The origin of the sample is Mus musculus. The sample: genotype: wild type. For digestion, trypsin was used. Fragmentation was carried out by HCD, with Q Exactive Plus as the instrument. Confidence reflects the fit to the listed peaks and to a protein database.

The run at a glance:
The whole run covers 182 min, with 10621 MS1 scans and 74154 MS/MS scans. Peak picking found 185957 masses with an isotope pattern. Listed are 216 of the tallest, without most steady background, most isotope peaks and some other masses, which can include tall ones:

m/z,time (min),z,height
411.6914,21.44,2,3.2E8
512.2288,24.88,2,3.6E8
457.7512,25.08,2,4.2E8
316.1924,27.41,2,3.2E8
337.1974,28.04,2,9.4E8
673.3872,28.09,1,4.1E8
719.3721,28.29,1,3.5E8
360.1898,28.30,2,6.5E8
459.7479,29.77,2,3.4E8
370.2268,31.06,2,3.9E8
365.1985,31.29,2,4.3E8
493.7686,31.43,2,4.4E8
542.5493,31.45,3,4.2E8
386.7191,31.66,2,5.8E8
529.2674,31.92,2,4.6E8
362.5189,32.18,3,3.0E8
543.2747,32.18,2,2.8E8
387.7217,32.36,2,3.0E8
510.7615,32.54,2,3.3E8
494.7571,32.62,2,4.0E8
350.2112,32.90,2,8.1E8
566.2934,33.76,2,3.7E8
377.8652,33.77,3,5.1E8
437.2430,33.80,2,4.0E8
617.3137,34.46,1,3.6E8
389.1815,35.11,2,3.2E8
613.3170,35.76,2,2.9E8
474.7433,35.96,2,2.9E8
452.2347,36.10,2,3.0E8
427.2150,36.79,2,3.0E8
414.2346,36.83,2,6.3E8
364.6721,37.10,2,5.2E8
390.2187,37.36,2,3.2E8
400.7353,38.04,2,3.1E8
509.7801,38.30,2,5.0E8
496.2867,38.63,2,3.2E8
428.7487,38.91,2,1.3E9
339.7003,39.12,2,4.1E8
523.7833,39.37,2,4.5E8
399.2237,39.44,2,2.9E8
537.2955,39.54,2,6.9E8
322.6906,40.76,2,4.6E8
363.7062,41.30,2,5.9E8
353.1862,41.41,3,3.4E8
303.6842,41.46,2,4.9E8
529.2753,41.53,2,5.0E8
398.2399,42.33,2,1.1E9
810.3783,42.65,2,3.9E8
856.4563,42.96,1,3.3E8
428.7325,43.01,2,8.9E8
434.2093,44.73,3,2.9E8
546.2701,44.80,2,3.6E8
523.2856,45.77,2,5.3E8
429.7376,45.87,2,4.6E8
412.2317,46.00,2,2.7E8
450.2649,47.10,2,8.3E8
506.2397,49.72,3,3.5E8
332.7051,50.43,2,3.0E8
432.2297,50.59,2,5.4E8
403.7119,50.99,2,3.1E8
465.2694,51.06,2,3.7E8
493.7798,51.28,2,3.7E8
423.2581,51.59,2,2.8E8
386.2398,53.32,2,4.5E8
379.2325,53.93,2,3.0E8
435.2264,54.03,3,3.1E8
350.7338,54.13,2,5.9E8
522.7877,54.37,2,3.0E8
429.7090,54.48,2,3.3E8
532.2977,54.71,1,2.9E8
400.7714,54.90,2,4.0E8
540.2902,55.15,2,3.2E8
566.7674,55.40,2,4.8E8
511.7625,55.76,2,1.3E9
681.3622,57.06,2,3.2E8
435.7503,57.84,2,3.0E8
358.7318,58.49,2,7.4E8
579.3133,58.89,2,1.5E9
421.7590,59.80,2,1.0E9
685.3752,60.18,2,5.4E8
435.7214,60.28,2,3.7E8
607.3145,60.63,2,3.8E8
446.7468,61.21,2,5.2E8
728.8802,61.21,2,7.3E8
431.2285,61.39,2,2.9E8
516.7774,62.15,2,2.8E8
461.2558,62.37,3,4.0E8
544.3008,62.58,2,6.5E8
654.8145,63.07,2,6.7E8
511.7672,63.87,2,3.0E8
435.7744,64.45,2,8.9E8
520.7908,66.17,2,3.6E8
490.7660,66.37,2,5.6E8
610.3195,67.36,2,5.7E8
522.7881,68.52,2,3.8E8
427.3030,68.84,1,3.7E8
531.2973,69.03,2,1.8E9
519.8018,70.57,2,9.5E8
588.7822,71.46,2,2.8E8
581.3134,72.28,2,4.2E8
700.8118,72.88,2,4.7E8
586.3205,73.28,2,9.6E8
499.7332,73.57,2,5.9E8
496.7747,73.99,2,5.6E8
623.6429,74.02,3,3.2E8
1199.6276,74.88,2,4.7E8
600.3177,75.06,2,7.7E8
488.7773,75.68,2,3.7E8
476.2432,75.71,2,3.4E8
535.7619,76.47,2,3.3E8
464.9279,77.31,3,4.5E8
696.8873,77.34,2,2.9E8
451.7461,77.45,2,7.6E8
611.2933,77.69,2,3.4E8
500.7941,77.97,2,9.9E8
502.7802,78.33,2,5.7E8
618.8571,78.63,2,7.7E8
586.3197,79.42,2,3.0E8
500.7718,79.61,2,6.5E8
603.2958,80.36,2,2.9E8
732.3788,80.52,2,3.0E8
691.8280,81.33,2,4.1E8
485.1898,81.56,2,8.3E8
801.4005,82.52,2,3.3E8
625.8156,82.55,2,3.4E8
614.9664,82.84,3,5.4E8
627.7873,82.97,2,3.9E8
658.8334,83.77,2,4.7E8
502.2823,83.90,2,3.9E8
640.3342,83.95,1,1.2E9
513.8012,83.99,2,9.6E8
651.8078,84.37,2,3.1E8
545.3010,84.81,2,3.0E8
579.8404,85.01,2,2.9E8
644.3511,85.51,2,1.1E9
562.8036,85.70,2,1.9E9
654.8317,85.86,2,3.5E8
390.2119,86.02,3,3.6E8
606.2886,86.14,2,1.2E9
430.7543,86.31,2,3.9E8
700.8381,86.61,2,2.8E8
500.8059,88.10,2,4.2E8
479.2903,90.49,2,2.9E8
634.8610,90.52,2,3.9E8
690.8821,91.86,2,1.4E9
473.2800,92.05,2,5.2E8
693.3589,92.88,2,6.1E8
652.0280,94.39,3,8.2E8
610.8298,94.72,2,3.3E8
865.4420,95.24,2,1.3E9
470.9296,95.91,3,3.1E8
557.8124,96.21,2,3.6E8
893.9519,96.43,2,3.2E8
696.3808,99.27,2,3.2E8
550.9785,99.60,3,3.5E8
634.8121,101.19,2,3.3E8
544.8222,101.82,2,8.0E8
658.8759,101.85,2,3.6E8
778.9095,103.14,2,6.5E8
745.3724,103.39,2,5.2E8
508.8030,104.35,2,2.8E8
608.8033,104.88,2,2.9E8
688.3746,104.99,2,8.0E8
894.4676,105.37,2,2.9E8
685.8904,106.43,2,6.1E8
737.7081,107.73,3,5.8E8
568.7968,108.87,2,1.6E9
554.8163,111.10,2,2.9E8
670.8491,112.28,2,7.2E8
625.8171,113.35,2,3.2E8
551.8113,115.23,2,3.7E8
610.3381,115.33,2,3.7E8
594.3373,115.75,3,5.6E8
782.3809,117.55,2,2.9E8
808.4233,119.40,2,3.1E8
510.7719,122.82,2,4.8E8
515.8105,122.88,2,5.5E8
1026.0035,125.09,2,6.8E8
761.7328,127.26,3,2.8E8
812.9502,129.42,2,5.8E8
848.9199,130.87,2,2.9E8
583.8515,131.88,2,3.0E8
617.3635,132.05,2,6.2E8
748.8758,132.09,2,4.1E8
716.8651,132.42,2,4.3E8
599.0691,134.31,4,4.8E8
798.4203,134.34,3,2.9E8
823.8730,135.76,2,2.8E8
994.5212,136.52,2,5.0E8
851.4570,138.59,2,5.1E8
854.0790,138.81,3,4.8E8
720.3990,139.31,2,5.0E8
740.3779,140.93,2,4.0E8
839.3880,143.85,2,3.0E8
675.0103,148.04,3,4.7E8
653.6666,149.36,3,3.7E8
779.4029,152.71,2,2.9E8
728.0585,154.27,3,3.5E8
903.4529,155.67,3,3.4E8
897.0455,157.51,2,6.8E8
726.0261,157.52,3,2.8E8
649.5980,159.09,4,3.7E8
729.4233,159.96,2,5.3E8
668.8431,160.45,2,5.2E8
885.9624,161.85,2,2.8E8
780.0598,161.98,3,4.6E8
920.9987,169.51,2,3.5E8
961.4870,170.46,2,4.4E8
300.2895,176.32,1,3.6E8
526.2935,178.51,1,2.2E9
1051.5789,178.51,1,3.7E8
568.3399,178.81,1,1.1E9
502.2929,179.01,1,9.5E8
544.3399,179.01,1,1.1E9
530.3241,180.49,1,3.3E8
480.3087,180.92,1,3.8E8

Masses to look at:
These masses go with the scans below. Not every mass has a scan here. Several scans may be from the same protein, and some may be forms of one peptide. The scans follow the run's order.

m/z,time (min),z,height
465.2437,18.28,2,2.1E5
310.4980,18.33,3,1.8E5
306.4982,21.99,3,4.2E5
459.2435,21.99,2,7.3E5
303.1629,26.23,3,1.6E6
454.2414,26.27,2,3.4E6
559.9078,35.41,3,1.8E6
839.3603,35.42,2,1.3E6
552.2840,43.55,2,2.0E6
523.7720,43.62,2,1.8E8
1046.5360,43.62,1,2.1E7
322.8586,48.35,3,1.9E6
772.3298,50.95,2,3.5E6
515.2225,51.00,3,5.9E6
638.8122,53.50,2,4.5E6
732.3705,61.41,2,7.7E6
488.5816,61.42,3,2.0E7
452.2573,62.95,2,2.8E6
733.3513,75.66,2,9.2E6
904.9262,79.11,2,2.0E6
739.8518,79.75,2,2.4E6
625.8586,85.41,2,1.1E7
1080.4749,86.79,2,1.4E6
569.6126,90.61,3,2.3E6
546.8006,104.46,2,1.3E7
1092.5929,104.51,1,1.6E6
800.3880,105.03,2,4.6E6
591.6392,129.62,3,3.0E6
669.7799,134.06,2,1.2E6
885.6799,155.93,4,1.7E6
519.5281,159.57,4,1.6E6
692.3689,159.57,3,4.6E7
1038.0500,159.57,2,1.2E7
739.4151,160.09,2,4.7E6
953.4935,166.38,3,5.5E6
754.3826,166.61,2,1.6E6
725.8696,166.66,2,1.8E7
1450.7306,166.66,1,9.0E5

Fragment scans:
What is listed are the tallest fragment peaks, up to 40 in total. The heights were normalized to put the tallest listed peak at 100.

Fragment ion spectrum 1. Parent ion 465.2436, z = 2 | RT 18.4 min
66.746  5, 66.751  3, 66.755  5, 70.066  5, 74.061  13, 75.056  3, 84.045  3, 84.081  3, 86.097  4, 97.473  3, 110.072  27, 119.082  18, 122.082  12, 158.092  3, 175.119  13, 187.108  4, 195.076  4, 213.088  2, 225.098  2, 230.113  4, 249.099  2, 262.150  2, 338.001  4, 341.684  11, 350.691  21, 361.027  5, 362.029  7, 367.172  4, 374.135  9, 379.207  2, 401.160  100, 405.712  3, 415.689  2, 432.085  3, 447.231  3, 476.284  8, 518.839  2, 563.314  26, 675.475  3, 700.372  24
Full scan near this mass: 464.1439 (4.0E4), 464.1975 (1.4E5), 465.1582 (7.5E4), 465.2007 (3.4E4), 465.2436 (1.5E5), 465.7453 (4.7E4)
Peak labels: 74.061 = a_1 | 84.045 = Imm-Q-17 | 86.097 = Imm-L/I | 110.072 = Imm-H | 158.092 = y_1-17 | 175.119 = y_1 | 213.088 = b_2-17 | 225.098 = internal HS | 230.113 = b_2 | 262.150 = y_2 | 341.684 = y_6-18^2 | 350.691 = y_6^2 | 367.172 = b_3 | 405.712 = y_7-18^2 | 476.284 = y_4 | 563.314 = y_5 | 700.372 = y_6
Best hit: TQHSTLSR
Match probability: 0.98

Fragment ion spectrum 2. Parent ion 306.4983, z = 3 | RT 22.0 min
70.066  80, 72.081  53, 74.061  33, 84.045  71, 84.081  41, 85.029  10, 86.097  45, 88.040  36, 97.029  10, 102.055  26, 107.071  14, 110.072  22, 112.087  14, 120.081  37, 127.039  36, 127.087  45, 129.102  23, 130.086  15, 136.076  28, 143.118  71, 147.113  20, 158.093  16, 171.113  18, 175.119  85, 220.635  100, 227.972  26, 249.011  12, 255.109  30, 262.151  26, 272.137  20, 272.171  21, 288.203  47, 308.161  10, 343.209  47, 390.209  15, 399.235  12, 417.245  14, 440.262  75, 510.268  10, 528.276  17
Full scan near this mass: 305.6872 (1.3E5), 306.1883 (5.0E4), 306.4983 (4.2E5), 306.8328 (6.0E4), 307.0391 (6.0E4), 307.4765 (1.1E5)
Peak labels: 74.061 = Imm-T | 84.045 = Imm-E-18 | 86.097 = Imm-L/I | 88.040 = a_1 | 102.055 = Imm-E | 112.087 = Imm-R-17 | 158.093 = y_1-17 | 175.119 = y_1 | 255.109 = b_2-17 | 272.137 = b_2 | 288.203 = y_2 | 399.235 = y_3-18 | 417.245 = y_3 | 528.276 = y_4-17
Best hit: DRTQELR
Match probability: 0.95

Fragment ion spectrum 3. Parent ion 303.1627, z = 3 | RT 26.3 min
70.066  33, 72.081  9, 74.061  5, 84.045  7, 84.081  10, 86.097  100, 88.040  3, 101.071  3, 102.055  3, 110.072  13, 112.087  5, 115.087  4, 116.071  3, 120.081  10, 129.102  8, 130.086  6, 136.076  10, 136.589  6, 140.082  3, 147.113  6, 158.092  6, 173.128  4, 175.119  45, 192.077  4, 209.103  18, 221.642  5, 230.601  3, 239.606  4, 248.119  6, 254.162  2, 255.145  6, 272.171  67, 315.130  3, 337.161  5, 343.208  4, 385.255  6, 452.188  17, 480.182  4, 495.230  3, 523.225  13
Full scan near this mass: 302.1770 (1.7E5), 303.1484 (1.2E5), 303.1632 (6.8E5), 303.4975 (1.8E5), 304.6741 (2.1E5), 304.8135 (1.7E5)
Peak labels: 70.066 = Imm-P | 84.045 = Imm-Q-17 | 86.097 = Imm-L/I | 88.040 = Imm-D | 101.071 = Imm-Q | 110.072 = Imm-H | 112.087 = Imm-R-17 | 136.589 = y_2^2 | 158.092 = y_1-17 | 175.119 = y_1 | 209.103 = b_2 | 254.162 = y_2-18 | 255.145 = y_2-17 | 272.171 = y_2 | 315.130 = internal QDA | 337.161 = b_3 | 385.255 = y_3 | 452.188 = b_4 | 495.230 = a_5 | 523.225 = b_5
Best hit: AHQDALPR
Match probability: 0.99

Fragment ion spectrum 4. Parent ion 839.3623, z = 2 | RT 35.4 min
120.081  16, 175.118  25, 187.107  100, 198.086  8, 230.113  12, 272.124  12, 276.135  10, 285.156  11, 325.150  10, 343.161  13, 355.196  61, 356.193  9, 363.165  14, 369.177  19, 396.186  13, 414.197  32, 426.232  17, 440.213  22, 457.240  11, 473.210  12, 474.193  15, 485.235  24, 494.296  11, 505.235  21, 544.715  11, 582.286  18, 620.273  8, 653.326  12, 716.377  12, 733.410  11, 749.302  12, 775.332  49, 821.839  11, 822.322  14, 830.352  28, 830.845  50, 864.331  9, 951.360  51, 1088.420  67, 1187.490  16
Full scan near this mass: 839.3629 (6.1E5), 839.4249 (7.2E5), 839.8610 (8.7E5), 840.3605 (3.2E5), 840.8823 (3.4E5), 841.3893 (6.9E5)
Peak labels: 120.081 = Imm-F | 175.118 = y_1 | 198.086 = b_2-18 | 276.135 = internal FQ | 363.165 = b_3 | 473.210 = b_4-18 | 474.193 = b_4-17 | 505.235 = y_4 | 544.715 = y_9^2 | 749.302 = y_6 | 775.332 = y_13^2 | 830.352 = precursor-18^2 | 830.845 = precursor-17^2 | 864.331 = y_7 | 951.360 = y_8 | 1088.420 = y_9 | 1187.490 = y_10
Best hit: QSFQVHSDEDNSER
Match probability: 0.99

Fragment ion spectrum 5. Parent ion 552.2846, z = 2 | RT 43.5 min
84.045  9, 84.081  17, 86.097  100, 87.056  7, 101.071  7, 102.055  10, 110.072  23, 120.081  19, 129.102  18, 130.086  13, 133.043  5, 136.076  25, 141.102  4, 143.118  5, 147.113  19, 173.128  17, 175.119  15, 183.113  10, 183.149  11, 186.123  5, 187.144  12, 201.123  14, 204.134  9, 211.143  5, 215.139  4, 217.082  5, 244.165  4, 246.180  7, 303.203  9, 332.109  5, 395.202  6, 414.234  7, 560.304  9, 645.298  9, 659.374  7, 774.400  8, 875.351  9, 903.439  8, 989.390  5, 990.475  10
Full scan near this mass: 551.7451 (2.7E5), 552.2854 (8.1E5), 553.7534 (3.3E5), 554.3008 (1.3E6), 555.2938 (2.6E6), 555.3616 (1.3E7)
Peak labels: 84.045 = Imm-E-18 | 84.081 = Imm-K-17 | 86.097 = Imm-L/I | 101.071 = Imm-Q | 102.055 = Imm-E | 129.102 = y_1-18 | 130.086 = y_1-17 | 147.113 = y_1 | 173.128 = a_2 | 183.113 = b_2-18 | 201.123 = b_2 | 217.082 = internal SE | 246.180 = y_2 | 332.109 = internal SED | 560.304 = y_4 | 659.374 = y_5 | 774.400 = y_6 | 903.439 = y_7 | 990.475 = y_8
Best hit: LSEDVE(+57.02)QVK
Match probability: 0.45
Not ruled out: another sequence or form (0.55)

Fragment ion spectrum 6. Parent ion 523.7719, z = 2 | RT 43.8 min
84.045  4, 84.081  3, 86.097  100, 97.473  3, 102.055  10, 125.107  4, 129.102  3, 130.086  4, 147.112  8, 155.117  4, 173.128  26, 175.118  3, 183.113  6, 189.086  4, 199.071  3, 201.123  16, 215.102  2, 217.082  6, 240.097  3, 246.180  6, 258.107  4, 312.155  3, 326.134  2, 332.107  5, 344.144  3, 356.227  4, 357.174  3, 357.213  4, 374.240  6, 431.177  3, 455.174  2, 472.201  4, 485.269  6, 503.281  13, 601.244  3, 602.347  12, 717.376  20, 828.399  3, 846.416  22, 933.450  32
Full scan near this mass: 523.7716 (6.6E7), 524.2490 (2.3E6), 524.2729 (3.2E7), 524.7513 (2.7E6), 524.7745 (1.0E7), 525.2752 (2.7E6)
Peak labels: 84.045 = Imm-E-18 | 84.081 = Imm-K-17 | 86.097 = Imm-L/I | 102.055 = Imm-E | 129.102 = y_1-18 | 130.086 = y_1-17 | 147.112 = y_1 | 173.128 = a_2 | 183.113 = b_2-18 | 189.086 = internal SE-28 | 199.071 = internal SE-18 | 201.123 = b_2 | 215.102 = internal DV | 217.082 = internal SE | 240.097 = internal EQ-18 | 246.180 = y_2 | 258.107 = internal EQ | 312.155 = b_3-18 | 326.134 = internal EDV-18 | 332.107 = internal SED | 344.144 = internal EDV | 356.227 = y_3-18 | 357.174 = internal VEQ | 357.213 = y_3-17 | 374.240 = y_3 | 431.177 = internal SEDV | 472.201 = internal DVEQ | 485.269 = y_4-18 | 503.281 = y_4 | 602.347 = y_5 | 717.376 = y_6 | 828.399 = y_7-18 | 846.416 = y_7 | 933.450 = y_8
Best hit: LSEDVEQVK
Match probability: 0.99

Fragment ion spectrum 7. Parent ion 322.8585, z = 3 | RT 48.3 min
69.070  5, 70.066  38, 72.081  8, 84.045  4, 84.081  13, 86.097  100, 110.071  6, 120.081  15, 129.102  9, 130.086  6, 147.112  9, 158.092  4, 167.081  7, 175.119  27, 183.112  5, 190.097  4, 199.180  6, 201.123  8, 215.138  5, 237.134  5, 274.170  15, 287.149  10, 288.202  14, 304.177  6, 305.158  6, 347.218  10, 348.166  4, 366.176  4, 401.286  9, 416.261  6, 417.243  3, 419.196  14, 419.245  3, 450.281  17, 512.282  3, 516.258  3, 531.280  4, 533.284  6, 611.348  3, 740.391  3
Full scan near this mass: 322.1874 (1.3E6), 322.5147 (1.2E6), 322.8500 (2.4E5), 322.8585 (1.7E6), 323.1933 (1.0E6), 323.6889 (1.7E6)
Peak labels: 72.081 = Imm-V | 84.045 = Imm-E-18 | 84.081 = Imm-K-17 | 86.097 = Imm-L/I | 110.071 = Imm-H | 129.102 = y_1-18 | 130.086 = y_1-17 | 147.112 = y_1 | 199.180 = a_2 | 348.166 = internal EVH-18 | 366.176 = internal EVH | 512.282 = y_4 | 611.348 = y_5 | 740.391 = y_6
Best hit: ILEVHIDK
Match probability: 0.60
Not ruled out: IIEVHVEK (0.10); another sequence or form (0.30)

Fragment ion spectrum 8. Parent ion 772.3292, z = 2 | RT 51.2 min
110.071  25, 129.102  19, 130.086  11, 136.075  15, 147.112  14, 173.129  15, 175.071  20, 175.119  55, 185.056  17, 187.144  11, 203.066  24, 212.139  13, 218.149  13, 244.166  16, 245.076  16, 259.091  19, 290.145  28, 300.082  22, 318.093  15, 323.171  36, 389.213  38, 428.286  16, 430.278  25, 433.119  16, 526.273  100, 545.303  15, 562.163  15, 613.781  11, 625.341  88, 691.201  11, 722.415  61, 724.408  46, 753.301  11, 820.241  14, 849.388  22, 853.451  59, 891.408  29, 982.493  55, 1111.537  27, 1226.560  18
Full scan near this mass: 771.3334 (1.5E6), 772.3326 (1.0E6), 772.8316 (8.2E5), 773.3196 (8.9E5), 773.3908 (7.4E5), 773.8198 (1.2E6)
Peak labels: 110.071 = Imm-H | 175.071 = a_2 | 175.119 = y_1 | 185.056 = b_2-18 | 203.066 = b_2 | 245.076 = internal DE | 259.091 = internal EE | 290.145 = y_2 | 300.082 = b_3-18 | 318.093 = b_3 | 389.213 = y_3 | 433.119 = b_4 | 526.273 = y_4 | 562.163 = b_5 | 613.781 = y_10^2 | 625.341 = y_5 | 691.201 = b_6 | 724.408 = y_6 | 820.241 = b_7 | 853.451 = y_7 | 982.493 = y_8 | 1111.537 = y_9 | 1226.560 = y_10
Best hit: DSDDEEEVVHVDR
Match probability: 0.99

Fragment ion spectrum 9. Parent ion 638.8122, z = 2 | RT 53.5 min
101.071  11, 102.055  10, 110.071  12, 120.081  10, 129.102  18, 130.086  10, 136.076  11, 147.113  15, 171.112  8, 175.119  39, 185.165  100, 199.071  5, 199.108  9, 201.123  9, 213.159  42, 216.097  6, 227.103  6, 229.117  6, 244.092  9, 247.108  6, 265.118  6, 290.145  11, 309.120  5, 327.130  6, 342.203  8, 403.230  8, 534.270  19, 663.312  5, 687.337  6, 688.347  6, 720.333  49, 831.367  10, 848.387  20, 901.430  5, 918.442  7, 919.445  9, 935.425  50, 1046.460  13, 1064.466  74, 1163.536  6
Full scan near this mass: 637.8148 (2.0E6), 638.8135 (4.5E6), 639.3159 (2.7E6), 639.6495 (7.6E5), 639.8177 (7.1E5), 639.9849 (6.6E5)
Peak labels: 101.071 = Imm-Q | 102.055 = Imm-E | 175.119 = y_1 | 185.165 = a_2 | 201.123 = internal VE-28 | 213.159 = b_2 | 216.097 = internal SQ | 229.117 = internal VE | 290.145 = y_2 | 342.203 = b_3 | 403.230 = y_3 | 534.270 = y_4 | 663.312 = y_5 | 720.333 = y_6 | 831.367 = y_7-17 | 848.387 = y_7 | 935.425 = y_8 | 1046.460 = y_9-18 | 1064.466 = y_9 | 1163.536 = y_10
Best hit: LVESQGEMIDR
Match probability: 0.99

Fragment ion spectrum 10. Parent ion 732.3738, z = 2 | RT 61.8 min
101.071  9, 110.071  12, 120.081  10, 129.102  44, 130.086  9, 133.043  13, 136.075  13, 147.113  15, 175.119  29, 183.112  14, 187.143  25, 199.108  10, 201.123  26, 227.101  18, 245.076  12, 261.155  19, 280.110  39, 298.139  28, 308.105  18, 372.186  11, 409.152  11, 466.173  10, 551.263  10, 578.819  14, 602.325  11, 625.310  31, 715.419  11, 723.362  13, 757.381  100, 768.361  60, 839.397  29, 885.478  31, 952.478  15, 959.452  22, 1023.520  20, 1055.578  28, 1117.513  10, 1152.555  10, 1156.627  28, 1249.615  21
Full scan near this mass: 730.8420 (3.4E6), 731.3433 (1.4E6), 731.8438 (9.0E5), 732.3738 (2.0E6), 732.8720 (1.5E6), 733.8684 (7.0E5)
Peak labels: 110.071 = Imm-H | 175.119 = y_1 | 187.143 = a_2 | 298.139 = internal PEA | 625.310 = y_11^2 | 768.361 = y_6 | 839.397 = y_7 | 952.478 = y_8 | 1023.520 = y_9 | 1152.555 = y_10 | 1249.615 = y_11
Best hit: TLPEALAPHETER
Match probability: 0.90

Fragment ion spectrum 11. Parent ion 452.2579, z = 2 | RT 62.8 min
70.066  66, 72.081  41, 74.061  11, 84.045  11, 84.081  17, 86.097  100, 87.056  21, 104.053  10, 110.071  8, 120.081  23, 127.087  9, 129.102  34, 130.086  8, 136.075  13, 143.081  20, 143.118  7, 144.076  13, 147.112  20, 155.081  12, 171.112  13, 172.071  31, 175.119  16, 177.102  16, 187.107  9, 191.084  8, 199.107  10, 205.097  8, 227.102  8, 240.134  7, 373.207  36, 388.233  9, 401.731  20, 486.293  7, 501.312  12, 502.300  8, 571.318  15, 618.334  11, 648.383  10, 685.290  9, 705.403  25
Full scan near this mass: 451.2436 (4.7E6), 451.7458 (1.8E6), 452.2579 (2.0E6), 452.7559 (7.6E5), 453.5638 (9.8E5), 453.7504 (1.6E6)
Peak labels: 70.066 = Imm-P | 72.081 = Imm-V | 74.061 = a_1 | 86.097 = Imm-L/I | 87.056 = Imm-N | 120.081 = Imm-F | 127.087 = internal PG-28 | 155.081 = internal PG | 171.112 = a_2 | 175.119 = y_1 | 177.102 = internal GF-28 | 199.107 = b_2 | 205.097 = internal GF | 388.233 = y_3 | 401.731 = y_7^2 | 501.312 = y_4 | 648.383 = y_5 | 705.403 = y_6
Best hit: TPGFIVNR
Match probability: 0.99

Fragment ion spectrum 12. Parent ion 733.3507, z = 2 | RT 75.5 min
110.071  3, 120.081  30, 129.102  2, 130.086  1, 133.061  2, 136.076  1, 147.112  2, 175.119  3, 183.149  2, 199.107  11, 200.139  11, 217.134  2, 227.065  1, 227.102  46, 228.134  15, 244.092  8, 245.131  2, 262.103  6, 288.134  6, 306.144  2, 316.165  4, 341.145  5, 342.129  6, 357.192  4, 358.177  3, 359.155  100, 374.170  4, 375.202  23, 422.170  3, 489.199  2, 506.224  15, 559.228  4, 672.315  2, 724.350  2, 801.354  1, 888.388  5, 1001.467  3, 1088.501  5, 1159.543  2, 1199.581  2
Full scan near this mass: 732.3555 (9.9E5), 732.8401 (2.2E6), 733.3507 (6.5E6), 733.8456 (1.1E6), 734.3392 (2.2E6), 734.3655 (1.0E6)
Peak labels: none made
Best hit: unassigned

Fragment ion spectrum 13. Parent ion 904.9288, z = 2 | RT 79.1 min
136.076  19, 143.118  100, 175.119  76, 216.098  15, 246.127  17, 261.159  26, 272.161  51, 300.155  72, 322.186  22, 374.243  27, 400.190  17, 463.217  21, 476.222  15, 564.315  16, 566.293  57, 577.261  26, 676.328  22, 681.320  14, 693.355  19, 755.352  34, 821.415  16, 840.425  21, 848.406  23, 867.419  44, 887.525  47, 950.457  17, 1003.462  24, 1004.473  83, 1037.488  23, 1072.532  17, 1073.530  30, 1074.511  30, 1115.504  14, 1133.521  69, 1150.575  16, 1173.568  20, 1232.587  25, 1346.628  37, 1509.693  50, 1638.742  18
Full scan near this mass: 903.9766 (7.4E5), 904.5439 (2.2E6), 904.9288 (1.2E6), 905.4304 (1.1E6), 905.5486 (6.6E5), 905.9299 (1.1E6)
Peak labels: 136.076 = Imm-Y | 143.118 = a_1 | 175.119 = y_1 | 272.161 = a_2 | 300.155 = b_2 | 463.217 = b_3 | 566.293 = y_4 | 577.261 = b_4 | 676.328 = b_5 | 681.320 = y_5 | 755.352 = y_12^2 | 867.419 = y_7 | 1004.473 = y_8 | 1115.504 = y_9-18 | 1133.521 = y_9 | 1232.587 = y_10 | 1346.628 = y_11 | 1509.693 = y_12 | 1638.742 = y_13
Best hit: (+57.02)-IEYNVEHSVDYVER
Match probability: 0.85
Not ruled out: another sequence or form (0.15)

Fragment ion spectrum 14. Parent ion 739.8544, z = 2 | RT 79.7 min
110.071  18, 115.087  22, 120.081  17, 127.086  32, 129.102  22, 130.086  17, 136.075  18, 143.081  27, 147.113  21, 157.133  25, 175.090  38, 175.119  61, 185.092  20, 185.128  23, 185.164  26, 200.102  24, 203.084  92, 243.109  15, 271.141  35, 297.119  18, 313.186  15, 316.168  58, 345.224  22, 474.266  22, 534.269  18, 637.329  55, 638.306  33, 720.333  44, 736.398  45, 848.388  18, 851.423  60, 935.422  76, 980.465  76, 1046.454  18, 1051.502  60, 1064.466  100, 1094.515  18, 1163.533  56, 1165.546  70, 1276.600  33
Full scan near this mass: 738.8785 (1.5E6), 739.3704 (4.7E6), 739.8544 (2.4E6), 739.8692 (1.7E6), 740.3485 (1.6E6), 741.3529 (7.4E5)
Relative to scan 9, the neutral mass is about 202.08 Da heavier. Shared peaks include that scan's y_1, y_4, y_6, y_7, y_8, y_9 and y_10.
Peak labels: 175.090 = a_2 | 175.119 = y_1 | 203.084 = b_2 | 316.168 = b_3 | 534.269 = y_4 | 720.333 = y_6 | 848.388 = y_7 | 935.422 = y_8 | 1046.454 = y_9-18 | 1064.466 = y_9 | 1163.533 = y_10
Best hit: AMLVESQGEMIDR
Match probability: 0.99

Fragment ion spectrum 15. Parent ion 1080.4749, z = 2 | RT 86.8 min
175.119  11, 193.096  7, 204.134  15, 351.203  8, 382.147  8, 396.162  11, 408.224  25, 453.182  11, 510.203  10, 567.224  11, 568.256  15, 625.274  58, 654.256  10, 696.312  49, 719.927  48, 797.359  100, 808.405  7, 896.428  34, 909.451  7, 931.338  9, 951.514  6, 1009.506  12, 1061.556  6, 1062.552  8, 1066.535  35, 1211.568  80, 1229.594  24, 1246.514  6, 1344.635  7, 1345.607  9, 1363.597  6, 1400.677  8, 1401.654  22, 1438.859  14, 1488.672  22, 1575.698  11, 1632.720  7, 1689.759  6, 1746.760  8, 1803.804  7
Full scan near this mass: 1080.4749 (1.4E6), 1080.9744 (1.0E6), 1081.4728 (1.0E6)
Peak labels: 204.134 = y_2 | 351.203 = y_3 | 396.162 = b_7-18 | 408.224 = y_4 | 453.182 = b_8-18 | 510.203 = b_9-18 | 567.224 = b_10-18 | 568.256 = y_5 | 625.274 = y_6 | 654.256 = b_11-18 | 696.312 = y_7 | 797.359 = y_8 | 896.428 = y_9 | 931.338 = b_14 | 1009.506 = y_10 | 1066.535 = y_11 | 1211.568 = y_12-18 | 1229.594 = y_12 | 1246.514 = b_17-18 | 1344.635 = y_13 | 1363.597 = b_18 | 1401.654 = y_14 | 1488.672 = y_15 | 1575.698 = y_16 | 1632.720 = y_17 | 1689.759 = y_18 | 1746.760 = y_19 | 1803.804 = y_20
Best hit: AGGGGGGGGGSSGDYGLVTAGC(+57.02)GFGK
Match probability: 0.99

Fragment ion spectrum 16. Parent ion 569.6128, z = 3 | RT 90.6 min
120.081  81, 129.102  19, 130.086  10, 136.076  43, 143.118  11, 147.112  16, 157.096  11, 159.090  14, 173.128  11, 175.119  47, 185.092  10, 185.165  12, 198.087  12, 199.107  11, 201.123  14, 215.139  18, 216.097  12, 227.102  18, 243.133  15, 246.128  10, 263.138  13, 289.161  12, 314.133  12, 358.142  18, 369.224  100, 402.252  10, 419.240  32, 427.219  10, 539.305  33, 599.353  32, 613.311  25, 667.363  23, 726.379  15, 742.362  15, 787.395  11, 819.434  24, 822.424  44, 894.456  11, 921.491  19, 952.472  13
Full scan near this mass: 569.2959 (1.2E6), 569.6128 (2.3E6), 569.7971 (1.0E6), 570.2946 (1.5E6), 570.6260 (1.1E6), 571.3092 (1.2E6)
Peak labels: 175.119 = y_1 | 314.133 = internal PSE | 369.224 = y_3 | 427.219 = internal PSEL | 726.379 = y_6 | 952.472 = y_8
Best hit: ADPSELAAPELEDPPR
Match probability: 0.90

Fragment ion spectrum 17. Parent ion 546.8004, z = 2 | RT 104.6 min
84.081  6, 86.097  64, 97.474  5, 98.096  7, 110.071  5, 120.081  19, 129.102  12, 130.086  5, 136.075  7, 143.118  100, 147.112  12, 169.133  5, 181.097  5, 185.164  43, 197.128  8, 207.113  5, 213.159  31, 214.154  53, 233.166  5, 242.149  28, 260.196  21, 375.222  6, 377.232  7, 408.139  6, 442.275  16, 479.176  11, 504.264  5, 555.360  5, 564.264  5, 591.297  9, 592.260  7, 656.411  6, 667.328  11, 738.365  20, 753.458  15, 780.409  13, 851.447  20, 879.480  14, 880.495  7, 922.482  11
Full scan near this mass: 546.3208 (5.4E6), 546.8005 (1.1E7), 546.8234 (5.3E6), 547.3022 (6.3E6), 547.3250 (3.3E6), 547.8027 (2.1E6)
Peak labels: 84.081 = Imm-K-17 | 86.097 = Imm-L/I | 120.081 = Imm-F | 129.102 = y_1-18 | 130.086 = y_1-17 | 143.118 = a_1 | 147.112 = y_1 | 214.154 = a_2 | 242.149 = b_2 | 260.196 = y_2 | 375.222 = y_3 | 479.176 = internal FTDD | 591.297 = y_5 | 738.365 = y_6 | 851.447 = y_7 | 922.482 = y_8
Best hit: (+57.02)-LAIFTDDIK
Match probability: 0.85
Not ruled out: another sequence or form (0.15)

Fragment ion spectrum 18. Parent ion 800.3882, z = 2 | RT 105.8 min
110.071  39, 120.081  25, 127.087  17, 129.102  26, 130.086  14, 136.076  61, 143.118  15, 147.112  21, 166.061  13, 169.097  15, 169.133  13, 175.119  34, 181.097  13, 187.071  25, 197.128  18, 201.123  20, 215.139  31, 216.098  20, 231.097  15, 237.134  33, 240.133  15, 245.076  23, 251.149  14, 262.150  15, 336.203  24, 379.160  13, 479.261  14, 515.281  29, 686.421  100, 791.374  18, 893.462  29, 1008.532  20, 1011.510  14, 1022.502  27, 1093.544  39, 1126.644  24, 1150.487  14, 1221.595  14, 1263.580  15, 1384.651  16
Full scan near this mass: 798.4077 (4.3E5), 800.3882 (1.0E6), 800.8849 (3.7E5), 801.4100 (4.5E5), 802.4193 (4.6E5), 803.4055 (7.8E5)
Peak labels: 120.081 = Imm-F | 136.076 = Imm-Y | 175.119 = y_1 | 216.098 = b_2 | 379.160 = b_3 | 791.374 = precursor-18^2 | 893.462 = y_7 | 1022.502 = y_8 | 1093.544 = y_9 | 1221.595 = y_10 | 1384.651 = y_11
Best hit: QSYQAEGWQVFTR
Match probability: 0.90

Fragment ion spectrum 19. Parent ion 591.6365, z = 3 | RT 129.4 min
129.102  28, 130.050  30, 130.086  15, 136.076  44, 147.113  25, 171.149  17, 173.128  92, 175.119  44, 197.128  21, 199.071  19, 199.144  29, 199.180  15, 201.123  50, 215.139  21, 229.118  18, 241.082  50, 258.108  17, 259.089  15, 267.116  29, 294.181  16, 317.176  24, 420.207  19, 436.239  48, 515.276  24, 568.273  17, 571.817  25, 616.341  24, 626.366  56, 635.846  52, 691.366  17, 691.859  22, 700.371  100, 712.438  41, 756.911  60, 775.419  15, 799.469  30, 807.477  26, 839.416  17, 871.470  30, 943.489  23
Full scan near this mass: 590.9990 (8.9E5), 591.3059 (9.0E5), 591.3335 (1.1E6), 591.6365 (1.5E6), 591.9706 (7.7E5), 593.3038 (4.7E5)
Peak labels: 129.102 = y_1-18 | 130.086 = y_1-17 | 147.113 = y_1 | 241.082 = b_2-17 | 258.108 = b_2 | 568.273 = b_5-18 | 626.366 = y_5 | 839.416 = y_7-17 | 943.489 = y_8
Best hit: QELSQMLSETPPVWK
Match probability: 0.90

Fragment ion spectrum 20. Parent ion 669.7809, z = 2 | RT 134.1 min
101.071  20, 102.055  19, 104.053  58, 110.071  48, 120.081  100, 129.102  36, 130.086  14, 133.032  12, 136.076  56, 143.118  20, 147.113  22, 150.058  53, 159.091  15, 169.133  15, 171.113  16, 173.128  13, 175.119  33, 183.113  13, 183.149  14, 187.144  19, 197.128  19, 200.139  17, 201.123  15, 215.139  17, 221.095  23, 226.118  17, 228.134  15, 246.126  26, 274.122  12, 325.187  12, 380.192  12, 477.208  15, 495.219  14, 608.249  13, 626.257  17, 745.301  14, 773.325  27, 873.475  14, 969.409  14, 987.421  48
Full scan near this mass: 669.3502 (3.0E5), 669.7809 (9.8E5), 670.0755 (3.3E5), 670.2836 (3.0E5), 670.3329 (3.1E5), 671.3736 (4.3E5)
Peak labels: 102.055 = a_1 | 104.053 = Imm-M | 110.071 = Imm-H | 120.081 = Imm-F | 150.058 = y_1 | 215.139 = a_2 | 221.095 = y_2 | 380.192 = b_3 | 477.208 = b_4-18 | 495.219 = b_4 | 608.249 = b_5-18 | 626.257 = b_5 | 773.325 = b_6 | 969.409 = b_8-18 | 987.421 = b_8
Best hit: ELHDMFVDMAM
Match probability: 0.99

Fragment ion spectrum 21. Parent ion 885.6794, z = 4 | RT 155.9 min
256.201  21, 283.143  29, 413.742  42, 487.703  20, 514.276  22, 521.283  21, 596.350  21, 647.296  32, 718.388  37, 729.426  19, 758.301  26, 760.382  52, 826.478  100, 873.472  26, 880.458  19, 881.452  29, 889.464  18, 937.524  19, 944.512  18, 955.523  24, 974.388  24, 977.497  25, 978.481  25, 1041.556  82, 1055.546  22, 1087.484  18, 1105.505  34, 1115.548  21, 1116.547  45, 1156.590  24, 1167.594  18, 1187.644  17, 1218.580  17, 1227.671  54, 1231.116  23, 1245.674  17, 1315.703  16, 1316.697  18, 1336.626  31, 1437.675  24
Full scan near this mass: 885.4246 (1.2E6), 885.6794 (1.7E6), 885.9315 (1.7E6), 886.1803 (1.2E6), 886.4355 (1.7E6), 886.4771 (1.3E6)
Peak labels: 521.283 = y_9^2 | 647.296 = y_5 | 760.382 = y_6 | 873.472 = y_7 | 944.512 = y_8 | 1041.556 = y_9 | 1156.590 = y_10 | 1437.675 = b_26-17^2
Best hit: C(+57.02)EEAGC(+57.02)GGLLRPHVVWFGENLDPAILEEVDR at M+2
Match probability: 0.55
Not ruled out: another sequence or form (0.45)

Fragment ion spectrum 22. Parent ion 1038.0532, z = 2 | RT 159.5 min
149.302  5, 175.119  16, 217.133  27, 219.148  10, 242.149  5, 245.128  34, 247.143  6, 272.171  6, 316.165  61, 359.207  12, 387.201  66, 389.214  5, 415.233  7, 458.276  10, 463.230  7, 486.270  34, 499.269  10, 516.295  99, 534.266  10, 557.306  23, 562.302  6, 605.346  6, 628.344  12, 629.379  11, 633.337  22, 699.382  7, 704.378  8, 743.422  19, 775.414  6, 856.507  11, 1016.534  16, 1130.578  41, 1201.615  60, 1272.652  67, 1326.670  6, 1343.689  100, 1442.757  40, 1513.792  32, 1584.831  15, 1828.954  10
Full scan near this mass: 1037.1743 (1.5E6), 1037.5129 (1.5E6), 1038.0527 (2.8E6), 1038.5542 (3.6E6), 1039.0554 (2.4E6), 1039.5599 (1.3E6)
Peak labels: 175.119 = y_1 | 217.133 = internal PF-28 | 219.148 = a_2 | 242.149 = internal AAV | 245.128 = internal PF | 247.143 = b_2 | 316.165 = internal PFA | 387.201 = internal PFAA | 389.214 = internal FAAV | 415.233 = internal VPFA | 486.270 = internal PFAAV | 499.269 = y_4-17 | 516.295 = y_4 | 557.306 = internal PFAAVA | 562.302 = b_5 | 605.346 = a_6 | 629.379 = y_5 | 633.337 = b_6 | 743.422 = y_6 | 856.507 = y_7 | 1016.534 = y_8 | 1130.578 = y_9 | 1201.615 = y_10 | 1272.652 = y_11 | 1326.670 = y_12-17 | 1343.689 = y_12 | 1442.757 = y_13 | 1513.792 = y_14 | 1584.831 = y_15 | 1828.954 = y_17
Best hit: FVPFAAVAAANC(+57.02)INIPLMR
Match probability: 0.99

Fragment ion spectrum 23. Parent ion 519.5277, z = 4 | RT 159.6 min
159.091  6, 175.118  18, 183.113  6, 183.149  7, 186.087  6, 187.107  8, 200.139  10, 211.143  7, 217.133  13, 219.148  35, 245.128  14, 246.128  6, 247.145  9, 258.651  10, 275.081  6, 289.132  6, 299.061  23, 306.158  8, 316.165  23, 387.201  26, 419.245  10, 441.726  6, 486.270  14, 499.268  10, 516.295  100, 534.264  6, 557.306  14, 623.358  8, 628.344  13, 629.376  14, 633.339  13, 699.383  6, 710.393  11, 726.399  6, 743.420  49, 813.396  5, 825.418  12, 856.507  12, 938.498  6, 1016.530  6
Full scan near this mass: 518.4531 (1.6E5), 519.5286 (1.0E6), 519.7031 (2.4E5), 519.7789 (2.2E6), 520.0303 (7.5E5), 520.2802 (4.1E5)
The same neutral mass as scan 22, at another charge and at about the same time. Shared peaks include scan 22's b_2, b_6, y_1, y_4, y_5, y_6, y_7 and y_8.
Peak labels: 175.118 = y_1 | 183.149 = internal IP-28 | 186.087 = internal AN | 211.143 = internal IP | 217.133 = internal PF-28 | 219.148 = a_2 | 245.128 = internal PF | 247.145 = b_2 | 258.651 = y_4^2 | 275.081 = internal NC(+57.02) | 289.132 = y_2-17 | 306.158 = y_2 | 316.165 = internal PFA | 387.201 = internal PFAA | 419.245 = y_3 | 486.270 = internal PFAAV | 499.268 = y_4-17 | 516.295 = y_4 | 557.306 = internal PFAAVA | 629.376 = y_5 | 633.339 = b_6 | 726.399 = y_6-17 | 743.420 = y_6 | 856.507 = y_7 | 1016.530 = y_8
Best hit: FVPFAAVAAANC(+57.02)INIPLMR
Match probability: 0.99

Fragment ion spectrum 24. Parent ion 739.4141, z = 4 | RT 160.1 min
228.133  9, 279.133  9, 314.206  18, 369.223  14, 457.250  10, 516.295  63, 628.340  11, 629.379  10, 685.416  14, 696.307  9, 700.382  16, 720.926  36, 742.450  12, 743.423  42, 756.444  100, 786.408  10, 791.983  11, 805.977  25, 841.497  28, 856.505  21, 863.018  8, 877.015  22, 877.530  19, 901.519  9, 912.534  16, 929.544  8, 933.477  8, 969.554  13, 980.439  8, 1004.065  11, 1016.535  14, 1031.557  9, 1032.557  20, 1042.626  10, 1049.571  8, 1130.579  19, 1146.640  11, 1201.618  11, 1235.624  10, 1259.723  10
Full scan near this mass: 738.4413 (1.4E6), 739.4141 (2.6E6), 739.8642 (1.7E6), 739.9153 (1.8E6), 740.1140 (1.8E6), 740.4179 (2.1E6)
Peak labels: 228.133 = internal IN | 516.295 = y_4 | 629.379 = y_5 | 720.926 = b_13^2 | 743.423 = y_6 | 756.444 = b_14^2 | 805.977 = b_15^2 | 841.497 = b_16^2 | 856.505 = y_7 | 877.015 = b_17^2 | 912.534 = b_18^2 | 969.554 = b_19^2 | 1016.535 = y_8 | 1049.571 = b_20^2 | 1130.579 = y_9 | 1201.618 = y_10
Best hit: RVSPLIGRFVPFAAVAAANC(+57.02)INIPLMR at M+1
Match probability: 0.90

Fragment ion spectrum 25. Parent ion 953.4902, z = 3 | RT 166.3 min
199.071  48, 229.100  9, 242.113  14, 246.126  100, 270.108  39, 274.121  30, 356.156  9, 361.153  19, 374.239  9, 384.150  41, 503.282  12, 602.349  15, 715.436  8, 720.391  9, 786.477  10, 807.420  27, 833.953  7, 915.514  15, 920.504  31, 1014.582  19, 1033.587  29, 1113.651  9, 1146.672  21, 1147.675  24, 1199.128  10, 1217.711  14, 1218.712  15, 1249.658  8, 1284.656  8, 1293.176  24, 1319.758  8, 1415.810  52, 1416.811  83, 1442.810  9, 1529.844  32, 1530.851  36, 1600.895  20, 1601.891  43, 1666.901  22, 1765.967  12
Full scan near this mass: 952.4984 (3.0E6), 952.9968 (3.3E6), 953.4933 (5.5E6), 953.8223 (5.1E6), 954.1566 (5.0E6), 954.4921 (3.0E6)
Peak labels: 246.126 = a_2 | 274.121 = b_2 | 361.153 = b_3 | 374.239 = y_3 | 503.282 = y_4 | 602.349 = y_5 | 715.436 = y_6 | 786.477 = y_7 | 833.953 = y_15^2 | 915.514 = y_8 | 1014.582 = y_9 | 1113.651 = y_10 | 1199.128 = y_23^2 | 1249.658 = y_24^2 | 1284.656 = y_25-17^2 | 1293.176 = y_25^2 | 1442.810 = y_13 | 1529.844 = y_14 | 1530.851 = y_14 iso1 | 1666.901 = y_15 | 1765.967 = y_16
Best hit: C(+57.02)LSTSTDAASVVHSTDLVVEAIVENLK
Match probability: 0.99

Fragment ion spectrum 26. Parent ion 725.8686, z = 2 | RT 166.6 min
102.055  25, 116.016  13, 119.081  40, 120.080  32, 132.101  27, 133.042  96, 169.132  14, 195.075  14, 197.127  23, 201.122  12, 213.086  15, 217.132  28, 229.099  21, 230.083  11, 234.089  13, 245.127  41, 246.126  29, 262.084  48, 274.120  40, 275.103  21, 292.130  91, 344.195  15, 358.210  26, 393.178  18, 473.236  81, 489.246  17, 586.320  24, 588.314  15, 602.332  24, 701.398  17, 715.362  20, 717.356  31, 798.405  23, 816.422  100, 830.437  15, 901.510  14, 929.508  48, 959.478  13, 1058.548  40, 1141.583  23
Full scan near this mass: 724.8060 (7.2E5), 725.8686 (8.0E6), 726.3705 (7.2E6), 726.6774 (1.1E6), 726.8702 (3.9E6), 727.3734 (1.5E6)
Peak labels: 102.055 = Imm-E | 120.080 = Imm-F | 132.101 = y_1 | 133.042 = Imm-C(cam) | 169.132 = a_2 | 197.127 = b_2 | 217.132 = internal PF-28 | 234.089 = internal TC(+57.02)-28 | 245.127 = internal PF | 262.084 = internal TC(+57.02) | 274.120 = y_2-18 | 292.130 = y_2 | 344.195 = b_3 | 358.210 = internal PFL | 393.178 = y_3 | 473.236 = internal PFLD | 489.246 = internal PFPF | 586.320 = internal PFLDI | 588.314 = b_5 | 602.332 = internal PFPFL | 701.398 = b_6 | 715.362 = internal PFLDIE | 717.356 = precursor-17^2 | 816.422 = b_7 | 901.510 = a_8 | 929.508 = b_8 | 1058.548 = b_9 | 1141.583 = b_10-18
Best hit: VPFPFLDIETC(+57.02)I
Match probability: 0.99

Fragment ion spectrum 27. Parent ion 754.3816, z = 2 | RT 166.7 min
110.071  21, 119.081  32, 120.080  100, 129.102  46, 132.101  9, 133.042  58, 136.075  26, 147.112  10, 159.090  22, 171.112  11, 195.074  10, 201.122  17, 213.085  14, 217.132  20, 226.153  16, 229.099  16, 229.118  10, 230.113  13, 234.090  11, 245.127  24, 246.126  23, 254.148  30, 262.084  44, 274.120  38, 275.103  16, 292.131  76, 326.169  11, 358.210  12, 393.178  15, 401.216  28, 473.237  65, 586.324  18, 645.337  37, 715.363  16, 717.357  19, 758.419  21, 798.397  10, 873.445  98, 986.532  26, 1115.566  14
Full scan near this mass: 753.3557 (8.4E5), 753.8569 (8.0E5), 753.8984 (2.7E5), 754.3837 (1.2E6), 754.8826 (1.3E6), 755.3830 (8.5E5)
Compared with scan 26, this peptide measures about 57.03 Da heavier. Recurring here: that scan's y_1, y_2 and y_3. Moved by the same mass: that scan's b_2 to 254.148, b_3 to 401.216, b_5 to 645.337, b_6 to 758.419, b_7 to 873.445.
Peak labels: 120.080 = Imm-F | 129.102 = a_1 | 132.101 = y_1 | 133.042 = Imm-C(cam) | 201.122 = internal LD-28 | 217.132 = internal PF-28 | 226.153 = a_2 | 229.118 = internal LD | 234.090 = internal TC(+57.02)-28 | 245.127 = internal PF | 254.148 = b_2 | 262.084 = internal TC(+57.02) | 274.120 = y_2-18 | 292.131 = y_2 | 358.210 = internal PFL | 393.178 = y_3 | 401.216 = b_3 | 473.237 = internal PFLD | 586.324 = internal PFLDI | 645.337 = b_5 | 715.363 = internal PFLDIE | 717.357 = internal PFPFLD | 758.419 = b_6 | 873.445 = b_7 | 986.532 = b_8 | 1115.566 = b_9
Best hit: (+57.02)-VPFPFLDIETC(+57.02)I
Match probability: 0.70
Not ruled out: another sequence or form (0.30)

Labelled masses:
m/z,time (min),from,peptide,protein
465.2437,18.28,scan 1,TQHSTLSR,Stx1b (or a close relative)
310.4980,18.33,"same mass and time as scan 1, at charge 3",TQHSTLSR,Stx1b (or a close relative)
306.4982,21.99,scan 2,DRTQELR,Stx1b (or a close relative)
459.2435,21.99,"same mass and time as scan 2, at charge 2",DRTQELR,Stx1b (or a close relative)
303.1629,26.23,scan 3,AHQDALPR,Crat
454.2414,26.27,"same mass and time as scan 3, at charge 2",AHQDALPR,Crat
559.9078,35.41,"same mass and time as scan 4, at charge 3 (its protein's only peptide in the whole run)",QSFQVHSDEDNSER,Lyrm9 (rests on one peptide)
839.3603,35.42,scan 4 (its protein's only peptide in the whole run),QSFQVHSDEDNSER,Lyrm9 (rests on one peptide)
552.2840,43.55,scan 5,LSEDVE(+57.02)QVK (only a guess),"Stx1b, if the peptide is right"
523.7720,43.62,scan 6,LSEDVEQVK,Stx1b
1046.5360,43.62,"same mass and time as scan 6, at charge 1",LSEDVEQVK,Stx1b
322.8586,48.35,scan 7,ILEVHIDK (uncertain),"Dnaja1, if the peptide is right"
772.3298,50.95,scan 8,DSDDEEEVVHVDR,Stx1b
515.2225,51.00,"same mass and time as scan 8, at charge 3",DSDDEEEVVHVDR,Stx1b
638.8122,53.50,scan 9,LVESQGEMIDR,Stx1b (or a close relative)
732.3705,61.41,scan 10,TLPEALAPHETER,Sirt5
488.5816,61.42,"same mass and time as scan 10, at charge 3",TLPEALAPHETER,Sirt5
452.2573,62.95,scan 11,TPGFIVNR,Hadh
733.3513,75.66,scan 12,unknown,-
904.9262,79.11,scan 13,(+57.02)-IEYNVEHSVDYVER,Stx1b
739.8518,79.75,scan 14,AMLVESQGEMIDR,Stx1b (or a close relative)
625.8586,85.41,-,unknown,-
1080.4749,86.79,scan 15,AGGGGGGGGGSSGDYGLVTAGC(+57.02)GFGK,Pptc7
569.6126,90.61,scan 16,ADPSELAAPELEDPPR,Micu3
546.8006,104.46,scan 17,(+57.02)-LAIFTDDIK,Stx1b
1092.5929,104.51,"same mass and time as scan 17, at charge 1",(+57.02)-LAIFTDDIK,Stx1b
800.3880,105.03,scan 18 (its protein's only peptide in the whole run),QSYQAEGWQVFTR,Slc25a29 (rests on one peptide)
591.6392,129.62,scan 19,QELSQMLSETPPVWK,Micu3
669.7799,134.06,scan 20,ELHDMFVDMAM,Stx1b
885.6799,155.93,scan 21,C(+57.02)EEAGC(+57.02)GGLLRPHVVWFGENLDPAILEEVDR at M+2 (uncertain),"Sirt5, if the peptide is right"
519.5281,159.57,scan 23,FVPFAAVAAANC(+57.02)INIPLMR,Sfxn1 (or a close relative)
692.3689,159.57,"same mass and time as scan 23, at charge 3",FVPFAAVAAANC(+57.02)INIPLMR,Sfxn1 (or a close relative)
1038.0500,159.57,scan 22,FVPFAAVAAANC(+57.02)INIPLMR,Sfxn1 (or a close relative)
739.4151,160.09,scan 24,RVSPLIGRFVPFAAVAAANC(+57.02)INIPLMR at M+1,Sfxn1
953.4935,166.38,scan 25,C(+57.02)LSTSTDAASVVHSTDLVVEAIVENLK,Hadh
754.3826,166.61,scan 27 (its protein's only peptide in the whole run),(+57.02)-VPFPFLDIETC(+57.02)I (uncertain),"Slc1a2, if the peptide is right (rests on one peptide)"
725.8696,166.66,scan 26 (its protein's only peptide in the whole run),VPFPFLDIETC(+57.02)I,Slc1a2 (rests on one peptide)
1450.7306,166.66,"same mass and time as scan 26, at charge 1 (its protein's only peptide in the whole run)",VPFPFLDIETC(+57.02)I,Slc1a2 (rests on one peptide)

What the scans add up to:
- Scans 1, 2, 6, 8, 9, 13, 14, 17 and 20: 9 peptides of Syntaxin-1B (Stx1b, P61264). These scans cover residues 3-9, 13-25, 46-54, 117-124, 173-181 and 210-245 of its 288 residues. 4 of the peptides could also come from a close relative. Scan 5 may belong here too.
- Scans 11 and 25: 2 peptides of Hydroxyacyl-coenzyme A dehydrogenase, mitochondrial (Hadh, Q61425). These scans cover residues 99-125 and 214-221 of its 314 residues.
- Scans 16 and 19: 2 peptides of Calcium uptake protein 3, mitochondrial (Micu3, Q9CTY5). These scans cover residues 90-105 and 182-196 of its 523 residues.
- Scans 22, 23 and 24: 2 peptides of Sideroflexin-1 (Sfxn1, Q99JR1). These scans cover residues 171-197 of its 322 residues. 1 of the peptides could also come from a close relative.